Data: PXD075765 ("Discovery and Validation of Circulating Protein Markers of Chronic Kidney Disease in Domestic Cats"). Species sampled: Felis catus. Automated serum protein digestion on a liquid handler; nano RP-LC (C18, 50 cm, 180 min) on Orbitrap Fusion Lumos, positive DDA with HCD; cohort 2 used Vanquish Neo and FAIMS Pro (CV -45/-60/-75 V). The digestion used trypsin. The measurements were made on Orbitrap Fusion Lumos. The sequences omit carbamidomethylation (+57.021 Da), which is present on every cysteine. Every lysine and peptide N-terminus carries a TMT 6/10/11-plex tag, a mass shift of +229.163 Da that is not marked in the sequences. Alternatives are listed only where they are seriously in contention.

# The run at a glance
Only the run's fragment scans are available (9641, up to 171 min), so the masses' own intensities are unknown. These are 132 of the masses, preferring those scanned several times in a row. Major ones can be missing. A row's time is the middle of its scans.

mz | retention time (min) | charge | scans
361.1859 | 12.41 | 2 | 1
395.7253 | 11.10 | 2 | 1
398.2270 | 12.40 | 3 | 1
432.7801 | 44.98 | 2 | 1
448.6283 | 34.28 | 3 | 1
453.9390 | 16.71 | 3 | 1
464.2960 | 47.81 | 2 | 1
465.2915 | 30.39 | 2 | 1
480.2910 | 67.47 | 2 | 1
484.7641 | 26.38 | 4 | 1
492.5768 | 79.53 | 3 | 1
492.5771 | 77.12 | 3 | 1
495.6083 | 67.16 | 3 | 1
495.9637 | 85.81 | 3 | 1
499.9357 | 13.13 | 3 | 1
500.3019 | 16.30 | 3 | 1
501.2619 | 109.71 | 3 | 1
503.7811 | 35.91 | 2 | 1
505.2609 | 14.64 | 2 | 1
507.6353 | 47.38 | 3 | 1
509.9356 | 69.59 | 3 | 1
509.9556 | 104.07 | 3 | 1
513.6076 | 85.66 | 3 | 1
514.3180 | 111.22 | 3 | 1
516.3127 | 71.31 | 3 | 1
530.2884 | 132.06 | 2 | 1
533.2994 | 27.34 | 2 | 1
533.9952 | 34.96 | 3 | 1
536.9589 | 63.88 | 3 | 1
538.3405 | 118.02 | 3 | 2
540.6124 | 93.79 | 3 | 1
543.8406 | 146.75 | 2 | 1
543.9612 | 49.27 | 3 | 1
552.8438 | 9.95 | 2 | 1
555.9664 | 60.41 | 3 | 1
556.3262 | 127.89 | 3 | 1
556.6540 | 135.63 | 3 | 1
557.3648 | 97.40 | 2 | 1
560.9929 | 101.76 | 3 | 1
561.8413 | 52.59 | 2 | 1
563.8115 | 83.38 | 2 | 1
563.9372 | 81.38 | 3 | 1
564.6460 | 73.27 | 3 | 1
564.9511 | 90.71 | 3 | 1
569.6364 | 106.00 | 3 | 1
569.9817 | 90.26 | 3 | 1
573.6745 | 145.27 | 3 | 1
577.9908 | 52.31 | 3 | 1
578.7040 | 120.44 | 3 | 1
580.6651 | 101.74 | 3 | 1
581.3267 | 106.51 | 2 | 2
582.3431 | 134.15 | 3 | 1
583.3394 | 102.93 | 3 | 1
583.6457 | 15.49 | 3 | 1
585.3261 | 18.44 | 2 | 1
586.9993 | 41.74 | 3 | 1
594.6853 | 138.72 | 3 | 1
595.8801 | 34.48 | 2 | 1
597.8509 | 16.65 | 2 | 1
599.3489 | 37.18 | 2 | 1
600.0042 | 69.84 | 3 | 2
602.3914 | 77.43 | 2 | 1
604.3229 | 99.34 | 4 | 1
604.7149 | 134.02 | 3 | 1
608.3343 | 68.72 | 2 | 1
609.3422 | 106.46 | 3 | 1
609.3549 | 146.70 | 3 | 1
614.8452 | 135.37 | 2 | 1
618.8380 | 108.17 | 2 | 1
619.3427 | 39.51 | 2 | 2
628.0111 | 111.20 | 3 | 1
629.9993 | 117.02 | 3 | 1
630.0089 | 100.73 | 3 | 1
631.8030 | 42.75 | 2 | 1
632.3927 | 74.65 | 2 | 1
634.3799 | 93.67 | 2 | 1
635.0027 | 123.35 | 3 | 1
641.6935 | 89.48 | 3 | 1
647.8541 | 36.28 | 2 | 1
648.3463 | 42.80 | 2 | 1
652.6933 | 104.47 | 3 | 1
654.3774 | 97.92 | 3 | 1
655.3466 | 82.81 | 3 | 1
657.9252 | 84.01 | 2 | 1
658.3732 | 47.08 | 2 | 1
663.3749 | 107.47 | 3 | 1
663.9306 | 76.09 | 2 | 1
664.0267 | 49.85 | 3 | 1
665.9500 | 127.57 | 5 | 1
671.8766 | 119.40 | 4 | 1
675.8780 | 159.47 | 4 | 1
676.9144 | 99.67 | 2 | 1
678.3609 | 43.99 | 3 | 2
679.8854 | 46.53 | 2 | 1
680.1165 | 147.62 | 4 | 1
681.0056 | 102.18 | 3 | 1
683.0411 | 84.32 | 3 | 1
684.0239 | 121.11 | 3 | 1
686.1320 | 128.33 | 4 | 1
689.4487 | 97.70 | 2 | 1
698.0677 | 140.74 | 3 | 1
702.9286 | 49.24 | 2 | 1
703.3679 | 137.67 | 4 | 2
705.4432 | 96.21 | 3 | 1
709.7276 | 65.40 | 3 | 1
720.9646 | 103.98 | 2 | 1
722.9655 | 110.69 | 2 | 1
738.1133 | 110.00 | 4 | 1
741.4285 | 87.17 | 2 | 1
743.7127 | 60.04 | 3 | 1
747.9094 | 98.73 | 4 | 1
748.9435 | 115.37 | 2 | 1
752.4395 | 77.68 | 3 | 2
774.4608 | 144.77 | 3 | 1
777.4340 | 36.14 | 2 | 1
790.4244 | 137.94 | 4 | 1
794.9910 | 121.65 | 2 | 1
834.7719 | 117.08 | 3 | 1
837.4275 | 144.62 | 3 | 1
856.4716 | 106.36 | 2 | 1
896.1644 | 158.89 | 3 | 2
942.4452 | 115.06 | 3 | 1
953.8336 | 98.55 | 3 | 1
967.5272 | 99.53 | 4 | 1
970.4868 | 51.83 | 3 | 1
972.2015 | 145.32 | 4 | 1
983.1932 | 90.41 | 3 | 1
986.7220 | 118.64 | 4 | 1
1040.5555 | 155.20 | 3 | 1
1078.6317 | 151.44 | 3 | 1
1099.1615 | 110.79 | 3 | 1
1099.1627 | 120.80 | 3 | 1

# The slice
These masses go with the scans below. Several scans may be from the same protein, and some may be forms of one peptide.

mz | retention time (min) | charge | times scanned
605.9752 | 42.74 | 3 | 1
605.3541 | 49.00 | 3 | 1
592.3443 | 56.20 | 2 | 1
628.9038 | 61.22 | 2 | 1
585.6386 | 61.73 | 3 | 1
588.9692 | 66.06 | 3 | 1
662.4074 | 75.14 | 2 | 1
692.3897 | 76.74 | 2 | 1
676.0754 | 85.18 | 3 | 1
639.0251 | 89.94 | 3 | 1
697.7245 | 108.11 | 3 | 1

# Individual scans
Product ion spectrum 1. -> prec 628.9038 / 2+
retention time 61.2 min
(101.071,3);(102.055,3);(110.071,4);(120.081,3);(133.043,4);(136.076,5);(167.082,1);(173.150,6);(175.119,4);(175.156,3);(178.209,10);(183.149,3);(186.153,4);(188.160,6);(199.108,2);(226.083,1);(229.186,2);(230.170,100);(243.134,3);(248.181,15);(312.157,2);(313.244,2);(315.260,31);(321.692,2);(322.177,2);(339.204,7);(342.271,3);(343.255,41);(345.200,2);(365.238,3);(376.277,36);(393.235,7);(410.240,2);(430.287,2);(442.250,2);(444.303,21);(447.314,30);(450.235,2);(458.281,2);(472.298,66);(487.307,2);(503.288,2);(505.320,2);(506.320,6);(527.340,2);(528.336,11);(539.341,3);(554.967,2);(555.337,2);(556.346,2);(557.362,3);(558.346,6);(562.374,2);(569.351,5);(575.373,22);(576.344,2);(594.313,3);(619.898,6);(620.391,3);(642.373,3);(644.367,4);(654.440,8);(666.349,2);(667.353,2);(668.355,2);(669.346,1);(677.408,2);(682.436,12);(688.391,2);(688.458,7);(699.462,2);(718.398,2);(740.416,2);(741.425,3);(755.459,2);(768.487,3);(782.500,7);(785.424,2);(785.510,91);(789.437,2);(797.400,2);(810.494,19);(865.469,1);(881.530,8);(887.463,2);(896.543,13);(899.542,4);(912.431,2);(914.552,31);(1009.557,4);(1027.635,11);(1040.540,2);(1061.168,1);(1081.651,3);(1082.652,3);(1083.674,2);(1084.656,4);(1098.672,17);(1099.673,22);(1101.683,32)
Match: IEPLQAK - 0.99
Labelled peaks: 101.071 = imm. Q, 102.055 = imm. E, 230.170 = intact tag, 315.260 = a_1, 339.204 = internal-PLQ, 343.255 = b_1, 376.277 = y_1, 410.240 = internal-PLQA, 430.287 = y_2-NH3, 444.303 = a_2, 447.314 = y_2, 472.298 = b_2, 557.362 = y_3-H2O, 558.346 = y_3-NH3, 569.351 = b_3, 575.373 = y_3, 619.898 = precursor-H2O^2, 620.391 = precursor-NH3^2, 654.440 = a_4, 682.436 = b_4, 688.458 = y_4, 768.487 = y_5-NH3, 782.500 = a_5, 785.510 = y_5, 810.494 = b_5, 881.530 = b_6, 896.543 = y_6-H2O, 914.552 = y_6

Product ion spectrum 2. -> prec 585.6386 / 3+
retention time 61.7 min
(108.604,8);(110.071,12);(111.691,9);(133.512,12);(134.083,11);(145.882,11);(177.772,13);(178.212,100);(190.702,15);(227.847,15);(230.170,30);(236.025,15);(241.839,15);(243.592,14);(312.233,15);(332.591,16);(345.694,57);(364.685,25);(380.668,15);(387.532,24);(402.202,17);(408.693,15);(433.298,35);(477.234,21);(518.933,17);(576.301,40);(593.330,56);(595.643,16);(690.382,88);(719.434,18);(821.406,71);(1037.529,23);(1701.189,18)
Match: SCVSTGPFPCGK - 0.99
Labelled peaks: 230.170 = intact tag, 345.694 = y_4^2, 433.298 = y_2, 477.234 = b_2, 576.301 = b_3, 593.330 = y_3, 690.382 = y_4, 821.406 = b_6

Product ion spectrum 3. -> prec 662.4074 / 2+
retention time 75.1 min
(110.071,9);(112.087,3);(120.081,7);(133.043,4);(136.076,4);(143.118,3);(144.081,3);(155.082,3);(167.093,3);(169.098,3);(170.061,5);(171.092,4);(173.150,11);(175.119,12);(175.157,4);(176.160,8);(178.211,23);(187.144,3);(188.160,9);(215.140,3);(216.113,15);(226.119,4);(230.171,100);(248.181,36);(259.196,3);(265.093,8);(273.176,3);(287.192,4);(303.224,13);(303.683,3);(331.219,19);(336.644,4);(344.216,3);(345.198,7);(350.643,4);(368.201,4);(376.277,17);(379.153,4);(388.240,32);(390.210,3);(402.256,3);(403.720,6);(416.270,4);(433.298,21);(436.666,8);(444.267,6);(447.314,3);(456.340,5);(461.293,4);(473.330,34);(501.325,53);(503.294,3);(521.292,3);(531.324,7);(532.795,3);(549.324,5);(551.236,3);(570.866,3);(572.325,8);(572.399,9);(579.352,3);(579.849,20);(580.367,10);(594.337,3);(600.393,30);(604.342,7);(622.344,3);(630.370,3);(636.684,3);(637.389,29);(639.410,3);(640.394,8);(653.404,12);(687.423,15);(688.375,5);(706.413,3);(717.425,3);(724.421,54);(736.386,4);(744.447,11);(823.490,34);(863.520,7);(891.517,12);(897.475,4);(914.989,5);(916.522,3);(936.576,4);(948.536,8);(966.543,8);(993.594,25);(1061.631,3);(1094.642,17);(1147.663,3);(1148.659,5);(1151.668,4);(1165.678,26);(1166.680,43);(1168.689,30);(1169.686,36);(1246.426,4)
Match: TGIVSGFGK - 0.99
Labelled peaks: 120.081 = imm. F, 230.171 = intact tag, 303.224 = a_1, 331.219 = b_1, 376.277 = y_1, 388.240 = b_2, 416.270 = y_2-NH3, 433.298 = y_2, 473.330 = a_3, 501.325 = b_3, 572.399 = a_4, 580.367 = y_3, 600.393 = b_4, 637.389 = y_4, 653.404 = precursor-H2O^2, 687.423 = b_5, 706.413 = y_5-H2O, 724.421 = y_5, 744.447 = b_6, 823.490 = y_6, 863.520 = a_7, 891.517 = b_7, 936.576 = y_7, 948.536 = b_8, 993.594 = y_8

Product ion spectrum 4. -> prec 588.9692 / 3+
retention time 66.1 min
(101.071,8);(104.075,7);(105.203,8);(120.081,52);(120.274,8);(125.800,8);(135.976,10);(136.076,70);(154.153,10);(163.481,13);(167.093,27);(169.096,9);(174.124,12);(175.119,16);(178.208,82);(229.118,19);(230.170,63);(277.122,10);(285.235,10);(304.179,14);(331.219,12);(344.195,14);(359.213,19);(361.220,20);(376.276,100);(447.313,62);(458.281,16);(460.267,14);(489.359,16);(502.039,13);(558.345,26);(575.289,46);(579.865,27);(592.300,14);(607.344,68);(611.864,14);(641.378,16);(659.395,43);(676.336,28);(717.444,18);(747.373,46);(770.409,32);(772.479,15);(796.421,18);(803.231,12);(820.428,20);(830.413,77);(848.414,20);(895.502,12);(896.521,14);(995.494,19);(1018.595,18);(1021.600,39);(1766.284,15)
Match: TEDTATYFCAK - 0.85; else TEDTATFYCAK - 0.15
The order of two neighbouring residues is in doubt.
Labelled peaks for the first candidate: 120.081 = imm. F, 136.076 = imm. Y, 230.170 = intact tag, 304.179 = y_3^2, 331.219 = b_1, 376.276 = y_1, 447.313 = y_2, 575.289 = b_3, 607.344 = y_3, 676.336 = b_4, 747.373 = b_5, 820.428 = a_6, 830.413 = b_6-H2O, 848.414 = b_6

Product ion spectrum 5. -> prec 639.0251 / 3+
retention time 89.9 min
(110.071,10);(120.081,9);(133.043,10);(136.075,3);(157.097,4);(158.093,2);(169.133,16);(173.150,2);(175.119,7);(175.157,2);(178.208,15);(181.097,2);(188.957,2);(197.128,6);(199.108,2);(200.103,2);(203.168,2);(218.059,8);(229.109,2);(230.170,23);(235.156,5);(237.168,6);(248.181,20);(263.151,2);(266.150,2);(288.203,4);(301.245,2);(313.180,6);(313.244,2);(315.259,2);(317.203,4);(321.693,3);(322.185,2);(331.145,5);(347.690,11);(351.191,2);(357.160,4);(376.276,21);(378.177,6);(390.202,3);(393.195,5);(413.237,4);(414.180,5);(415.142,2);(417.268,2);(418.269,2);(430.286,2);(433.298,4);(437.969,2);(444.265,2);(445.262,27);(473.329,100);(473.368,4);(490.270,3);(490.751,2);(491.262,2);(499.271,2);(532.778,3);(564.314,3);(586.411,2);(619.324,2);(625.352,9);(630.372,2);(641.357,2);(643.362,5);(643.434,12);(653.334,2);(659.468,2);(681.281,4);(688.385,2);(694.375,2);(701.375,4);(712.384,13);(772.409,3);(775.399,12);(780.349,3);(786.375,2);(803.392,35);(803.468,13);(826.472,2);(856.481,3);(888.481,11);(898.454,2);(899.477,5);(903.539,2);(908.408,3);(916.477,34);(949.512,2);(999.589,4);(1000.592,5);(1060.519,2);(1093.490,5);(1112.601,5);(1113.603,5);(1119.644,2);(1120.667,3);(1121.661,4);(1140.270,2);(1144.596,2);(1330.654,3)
Match: SQPTCLPVCGLPK - 0.99
Labelled peaks: 133.043 = imm. C(cam), 169.133 = internal-PV-CO, 181.097 = internal-PT-H2O, 197.128 = internal-PV, 199.108 = internal-PT, 218.059 = internal-CG, 230.170 = intact tag, 237.168 = y_2^2, 317.203 = b_1, 331.145 = internal-CGL, 357.160 = internal-PVC, 376.276 = y_1, 414.180 = internal-PVCG, 417.268 = a_2, 445.262 = b_2, 473.329 = y_2, 586.411 = y_3, 625.352 = b_4-H2O, 643.362 = b_4, 643.434 = y_4, 775.399 = a_5, 803.392 = b_5, 803.468 = y_5, 888.481 = a_6, 916.477 = b_6, 999.589 = y_7, 1000.592 = y_7 iso1, 1112.601 = b_8, 1113.603 = b_8 iso1

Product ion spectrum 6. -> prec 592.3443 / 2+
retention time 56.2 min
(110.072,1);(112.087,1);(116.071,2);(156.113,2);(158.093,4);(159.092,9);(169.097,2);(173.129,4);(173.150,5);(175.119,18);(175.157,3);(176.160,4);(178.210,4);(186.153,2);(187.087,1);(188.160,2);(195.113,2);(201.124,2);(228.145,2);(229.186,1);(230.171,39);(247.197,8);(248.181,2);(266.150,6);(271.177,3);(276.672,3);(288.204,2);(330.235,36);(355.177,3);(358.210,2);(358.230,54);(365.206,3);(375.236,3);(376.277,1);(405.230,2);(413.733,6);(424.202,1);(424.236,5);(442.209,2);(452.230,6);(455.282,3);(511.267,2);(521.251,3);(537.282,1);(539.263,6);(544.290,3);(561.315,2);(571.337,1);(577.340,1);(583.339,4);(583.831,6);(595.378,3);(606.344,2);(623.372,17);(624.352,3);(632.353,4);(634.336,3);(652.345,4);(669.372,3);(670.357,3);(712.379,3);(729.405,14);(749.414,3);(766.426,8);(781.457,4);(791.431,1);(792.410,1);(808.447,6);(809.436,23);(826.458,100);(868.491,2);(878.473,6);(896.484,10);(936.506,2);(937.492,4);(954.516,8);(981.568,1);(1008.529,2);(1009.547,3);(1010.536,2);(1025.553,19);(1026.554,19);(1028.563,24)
Match: QPPAWSIR - 0.99
Labelled peaks: 112.087 = imm. R-NH3, 158.093 = y_1-NH3, 159.092 = imm. W, 169.097 = internal-PA, 173.129 = internal-SI-CO, 175.119 = y_1, 195.113 = internal-PP, 201.124 = internal-SI, 230.171 = intact tag, 266.150 = internal-PPA, 271.177 = y_2-NH3, 288.204 = y_2, 330.235 = a_1, 355.177 = internal-PAW, 358.210 = y_3-NH3, 358.230 = b_1, 365.206 = y_6^2, 375.236 = y_3, 413.733 = y_7^2, 442.209 = internal-PAWS, 452.230 = internal-PPAW, 455.282 = b_2, 539.263 = internal-PPAWS, 544.290 = y_4-NH3, 561.315 = y_4, 583.339 = precursor-H2O^2, 583.831 = precursor-NH3^2, 595.378 = a_4, 606.344 = b_4-NH3, 623.372 = b_4, 632.353 = y_5, 652.345 = internal-PPAWSI, 712.379 = y_6-NH3, 729.405 = y_6, 808.447 = y_7-H2O, 826.458 = y_7, 868.491 = a_6, 878.473 = b_6-H2O, 896.484 = b_6

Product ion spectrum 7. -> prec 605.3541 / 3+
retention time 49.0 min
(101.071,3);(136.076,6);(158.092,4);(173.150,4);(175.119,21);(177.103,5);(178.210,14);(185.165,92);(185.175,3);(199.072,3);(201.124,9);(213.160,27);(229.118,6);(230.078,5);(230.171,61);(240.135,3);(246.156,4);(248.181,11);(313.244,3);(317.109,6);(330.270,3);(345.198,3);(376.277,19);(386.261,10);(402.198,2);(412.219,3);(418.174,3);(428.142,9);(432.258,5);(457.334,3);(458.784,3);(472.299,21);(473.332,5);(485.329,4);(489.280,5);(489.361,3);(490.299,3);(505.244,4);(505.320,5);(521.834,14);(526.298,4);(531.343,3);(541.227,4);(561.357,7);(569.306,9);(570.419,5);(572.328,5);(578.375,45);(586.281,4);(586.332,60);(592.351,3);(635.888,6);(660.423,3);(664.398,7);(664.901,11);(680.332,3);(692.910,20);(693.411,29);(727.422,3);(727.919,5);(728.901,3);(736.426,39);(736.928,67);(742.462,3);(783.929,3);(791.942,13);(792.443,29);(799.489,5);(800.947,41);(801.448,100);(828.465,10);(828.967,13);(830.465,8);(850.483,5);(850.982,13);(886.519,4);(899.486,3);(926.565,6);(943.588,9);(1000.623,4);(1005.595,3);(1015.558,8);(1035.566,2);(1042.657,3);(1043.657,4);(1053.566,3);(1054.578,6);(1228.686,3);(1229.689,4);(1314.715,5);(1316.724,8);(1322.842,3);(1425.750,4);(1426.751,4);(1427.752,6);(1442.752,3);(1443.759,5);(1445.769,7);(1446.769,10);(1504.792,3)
Match: EAGGDLVKPGGSLR - 0.90
Labelled peaks: 158.092 = y_1-NH3, 175.119 = y_1, 230.078 = internal-GGD, 230.171 = intact tag, 412.219 = internal-PGGSL, 432.258 = y_4, 472.299 = y_7^2, 489.280 = y_5, 521.834 = y_8^2, 569.306 = y_6-NH3, 570.419 = internal-LVK, 578.375 = y_9^2, 586.332 = y_6, 635.888 = y_10^2, 664.398 = y_11^2, 664.901 = y_11^2 iso1, 692.910 = y_12^2, 693.411 = y_12^2 iso1, 926.565 = y_7-NH3, 943.588 = y_7, 1042.657 = y_8, 1043.657 = y_8 iso1

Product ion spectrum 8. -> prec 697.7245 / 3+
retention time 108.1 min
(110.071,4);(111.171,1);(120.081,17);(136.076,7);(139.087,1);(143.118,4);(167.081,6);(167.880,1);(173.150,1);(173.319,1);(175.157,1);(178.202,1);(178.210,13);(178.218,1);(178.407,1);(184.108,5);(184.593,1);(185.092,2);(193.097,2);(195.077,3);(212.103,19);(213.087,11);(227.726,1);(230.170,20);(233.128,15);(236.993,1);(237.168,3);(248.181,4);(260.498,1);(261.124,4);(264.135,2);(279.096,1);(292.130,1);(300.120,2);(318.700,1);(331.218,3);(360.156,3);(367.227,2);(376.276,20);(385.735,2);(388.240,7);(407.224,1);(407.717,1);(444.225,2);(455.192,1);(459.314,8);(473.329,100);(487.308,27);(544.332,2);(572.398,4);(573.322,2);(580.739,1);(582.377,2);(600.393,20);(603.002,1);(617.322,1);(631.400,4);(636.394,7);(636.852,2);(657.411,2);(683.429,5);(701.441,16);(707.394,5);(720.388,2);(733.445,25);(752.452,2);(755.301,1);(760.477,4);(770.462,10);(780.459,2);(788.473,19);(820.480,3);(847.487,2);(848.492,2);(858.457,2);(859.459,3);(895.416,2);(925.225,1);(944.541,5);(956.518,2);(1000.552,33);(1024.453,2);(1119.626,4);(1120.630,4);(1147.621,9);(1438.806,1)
Match: TGVITSPDFPNPYPK - 0.99
Labelled peaks: 120.081 = imm. F, 136.076 = imm. Y, 167.081 = internal-SP-H2O, 184.108 = internal-PN-CO, 185.092 = internal-SP, 212.103 = internal-PN, 213.087 = internal-PD, 230.170 = intact tag, 233.128 = internal-PY-CO, 237.168 = y_2^2, 261.124 = internal-PY, 300.120 = internal-SPD, 318.700 = y_3^2, 331.218 = b_1, 360.156 = internal-PDF, 367.227 = y_4^2, 376.276 = y_1, 388.240 = b_2, 459.314 = a_3, 473.329 = y_2, 487.308 = b_3, 572.398 = a_4, 582.377 = b_4-H2O, 600.393 = b_4, 636.394 = y_3, 683.429 = b_5-H2O, 701.441 = b_5, 733.445 = y_4, 760.477 = a_6, 770.462 = b_6-H2O, 788.473 = b_6, 847.487 = y_5, 944.541 = y_6, 1000.552 = b_8, 1119.626 = a_9, 1120.630 = a_9 iso1, 1147.621 = b_9

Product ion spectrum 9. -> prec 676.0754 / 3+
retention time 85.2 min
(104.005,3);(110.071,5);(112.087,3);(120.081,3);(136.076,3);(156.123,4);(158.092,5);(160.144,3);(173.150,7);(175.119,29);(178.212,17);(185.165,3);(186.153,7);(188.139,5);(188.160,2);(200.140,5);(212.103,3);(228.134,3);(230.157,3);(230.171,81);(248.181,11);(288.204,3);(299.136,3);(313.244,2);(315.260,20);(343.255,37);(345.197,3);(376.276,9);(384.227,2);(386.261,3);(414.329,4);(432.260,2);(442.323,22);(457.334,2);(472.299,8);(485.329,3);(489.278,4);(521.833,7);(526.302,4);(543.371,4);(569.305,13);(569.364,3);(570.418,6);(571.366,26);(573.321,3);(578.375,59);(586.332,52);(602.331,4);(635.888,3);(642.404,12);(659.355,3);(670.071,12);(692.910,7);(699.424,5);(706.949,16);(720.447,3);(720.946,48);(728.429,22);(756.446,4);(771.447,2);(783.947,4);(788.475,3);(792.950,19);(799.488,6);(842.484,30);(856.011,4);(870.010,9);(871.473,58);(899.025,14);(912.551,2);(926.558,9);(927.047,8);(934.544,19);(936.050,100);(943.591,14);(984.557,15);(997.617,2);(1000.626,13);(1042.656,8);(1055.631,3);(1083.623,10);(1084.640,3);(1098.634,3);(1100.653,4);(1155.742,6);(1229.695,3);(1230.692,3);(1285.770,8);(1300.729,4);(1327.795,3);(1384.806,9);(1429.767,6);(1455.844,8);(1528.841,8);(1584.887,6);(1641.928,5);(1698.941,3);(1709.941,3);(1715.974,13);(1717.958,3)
Compared with scan 7, the neutral mass is about 212.16 Da heavier. The peaks in common include scan 7's y_6, y_7, y_7^2, y_8, y_8^2, y_9^2, y_10^2 and y_12^2.
Match: LVEAGGDLVKPGGSLR - 0.99
Labelled peaks: 112.087 = imm. R-NH3, 158.092 = y_1-NH3, 175.119 = y_1, 212.103 = internal-PGG, 230.171 = intact tag, 288.204 = y_2, 299.136 = internal-PGGS, 315.260 = a_1, 343.255 = b_1, 414.329 = a_2, 432.260 = y_4, 442.323 = b_2, 457.334 = internal-VK, 472.299 = y_7^2, 489.278 = y_5, 521.833 = y_8^2, 543.371 = a_3, 569.305 = y_6-NH3, 569.364 = internal-KPGG, 570.418 = internal-LVK, 571.366 = b_3, 578.375 = y_9^2, 586.332 = y_6, 635.888 = y_10^2, 642.404 = b_4, 670.071 = precursor-H2O^3, 692.910 = y_12^2, 699.424 = b_5, 720.946 = b_10^2, 728.429 = y_13^2, 756.446 = b_6, 783.947 = y_14-H2O^2, 792.950 = y_14^2, 842.484 = y_15^2, 870.010 = b_14^2, 871.473 = b_7, 926.558 = b_15^2, 943.591 = y_7, 984.557 = b_8, 1042.656 = y_8, 1055.631 = a_9, 1083.623 = b_9, 1155.742 = y_9, 1327.795 = y_11, 1384.806 = y_12, 1455.844 = y_13, 1584.887 = y_14

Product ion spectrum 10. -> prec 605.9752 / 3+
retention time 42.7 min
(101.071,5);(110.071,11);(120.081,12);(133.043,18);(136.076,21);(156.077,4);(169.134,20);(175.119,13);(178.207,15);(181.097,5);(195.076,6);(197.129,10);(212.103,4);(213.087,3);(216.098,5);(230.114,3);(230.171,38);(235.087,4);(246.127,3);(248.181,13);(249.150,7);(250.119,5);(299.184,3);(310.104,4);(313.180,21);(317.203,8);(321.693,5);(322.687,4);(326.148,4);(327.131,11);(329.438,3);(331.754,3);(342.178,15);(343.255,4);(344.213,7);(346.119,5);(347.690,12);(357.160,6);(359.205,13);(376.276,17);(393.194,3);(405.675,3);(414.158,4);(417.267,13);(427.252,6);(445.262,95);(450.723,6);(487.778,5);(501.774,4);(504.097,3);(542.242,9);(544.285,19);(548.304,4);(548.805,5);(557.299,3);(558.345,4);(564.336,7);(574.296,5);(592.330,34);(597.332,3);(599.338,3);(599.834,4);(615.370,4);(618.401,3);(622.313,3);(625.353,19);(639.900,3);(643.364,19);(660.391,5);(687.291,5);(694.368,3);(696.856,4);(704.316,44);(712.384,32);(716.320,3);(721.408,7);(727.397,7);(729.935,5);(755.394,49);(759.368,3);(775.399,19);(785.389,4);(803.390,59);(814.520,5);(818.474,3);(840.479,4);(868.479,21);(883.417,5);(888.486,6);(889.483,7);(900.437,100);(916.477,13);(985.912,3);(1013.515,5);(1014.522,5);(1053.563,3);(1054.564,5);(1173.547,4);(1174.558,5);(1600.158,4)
Match: SQPTCLPVCGQPSR - 0.99
Labelled peaks: 101.071 = imm. Q, 133.043 = imm. C(cam), 169.134 = internal-PV-CO, 175.119 = y_1, 197.129 = internal-PV, 230.171 = intact tag, 317.203 = b_1, 342.178 = y_3-NH3, 346.119 = internal-CGQ, 357.160 = internal-PVC, 359.205 = y_3, 393.194 = y_7-H2O^2, 417.267 = a_2, 427.252 = b_2-H2O, 445.262 = b_2, 450.723 = y_8^2, 542.242 = internal-PVCGQ, 544.285 = y_5, 615.370 = a_4, 625.353 = b_4-H2O, 643.364 = b_4, 687.291 = y_6-NH3, 704.316 = y_6, 775.399 = a_5, 785.389 = b_5-H2O, 803.390 = b_5, 883.417 = y_8-NH3, 888.486 = a_6, 900.437 = y_8, 916.477 = b_6, 1173.547 = y_10, 1174.558 = y_10 iso1

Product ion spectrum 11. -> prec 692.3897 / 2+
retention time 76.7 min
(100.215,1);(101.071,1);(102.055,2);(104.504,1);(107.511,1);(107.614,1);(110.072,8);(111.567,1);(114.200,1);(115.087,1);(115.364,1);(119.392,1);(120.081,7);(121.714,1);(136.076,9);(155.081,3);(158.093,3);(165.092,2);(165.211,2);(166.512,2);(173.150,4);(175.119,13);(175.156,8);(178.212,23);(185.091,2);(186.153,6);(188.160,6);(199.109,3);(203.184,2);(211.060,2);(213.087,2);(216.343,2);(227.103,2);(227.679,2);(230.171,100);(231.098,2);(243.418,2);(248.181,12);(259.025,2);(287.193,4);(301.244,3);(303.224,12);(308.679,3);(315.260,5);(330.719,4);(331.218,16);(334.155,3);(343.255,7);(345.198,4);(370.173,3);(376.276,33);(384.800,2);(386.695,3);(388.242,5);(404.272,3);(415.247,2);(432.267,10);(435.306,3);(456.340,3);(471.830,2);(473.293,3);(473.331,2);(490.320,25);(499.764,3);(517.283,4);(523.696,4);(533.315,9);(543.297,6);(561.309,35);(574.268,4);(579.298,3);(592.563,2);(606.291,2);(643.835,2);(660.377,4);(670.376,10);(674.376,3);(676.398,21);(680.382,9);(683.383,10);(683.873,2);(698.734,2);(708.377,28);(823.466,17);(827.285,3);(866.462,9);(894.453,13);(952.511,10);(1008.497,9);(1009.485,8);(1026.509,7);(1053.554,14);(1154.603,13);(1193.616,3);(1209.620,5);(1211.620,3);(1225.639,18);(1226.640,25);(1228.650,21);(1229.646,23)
Match: TTEFWNK - 0.99
Labelled peaks: 102.055 = imm. E, 120.081 = imm. F, 230.171 = intact tag, 303.224 = a_1, 331.218 = b_1, 376.276 = y_1, 404.272 = a_2, 432.267 = b_2, 473.293 = y_2-NH3, 490.320 = y_2, 533.315 = a_3, 543.297 = b_3-H2O, 561.309 = b_3, 676.398 = y_3, 680.382 = a_4, 683.383 = precursor-H2O^2, 683.873 = precursor-NH3^2, 708.377 = b_4, 823.466 = y_4, 866.462 = a_5, 894.453 = b_5, 952.511 = y_5, 1008.497 = b_6, 1053.554 = y_6

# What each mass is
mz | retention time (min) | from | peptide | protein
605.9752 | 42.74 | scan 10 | SQPTCLPVCGQPSR | MASP1
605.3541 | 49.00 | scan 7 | EAGGDLVKPGGSLR | IgH variable region (A0A291NGT9)
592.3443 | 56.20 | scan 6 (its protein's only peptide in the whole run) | QPPAWSIR | TYROBP (rests on one peptide)
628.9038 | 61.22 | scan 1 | IEPLQAK | MASP1
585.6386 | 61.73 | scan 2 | SCVSTGPFPCGK | F10
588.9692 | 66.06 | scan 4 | TEDTATYFCAK | IgH variable region (A0A291NGT9)
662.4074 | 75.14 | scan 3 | TGIVSGFGK | F10
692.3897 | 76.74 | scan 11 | TTEFWNK | F10
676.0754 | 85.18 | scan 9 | LVEAGGDLVKPGGSLR | IgH variable region (A0A291NGT9)
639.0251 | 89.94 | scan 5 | SQPTCLPVCGLPK | a variant or close relative of MASP1
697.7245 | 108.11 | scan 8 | TGVITSPDFPNPYPK | MASP1

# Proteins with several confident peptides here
- Scans 1, 5, 8 and 10: 4 peptides of Mannan binding lectin serine peptidase 1 (MASP1, A0ABI7ZWP4) or of its close relatives.
- Scans 2, 3 and 11: 3 peptides of Coagulation factor X (F10, A0ABI7Y8P5). These scans cover residues 77-83, 163-174 and 361-369 of its 477 residues.
- Scans 4, 7 and 9: 3 peptides of IgH variable region (A0A291NGT9). These scans cover residues 23-38 and 107-117 of its 166 residues.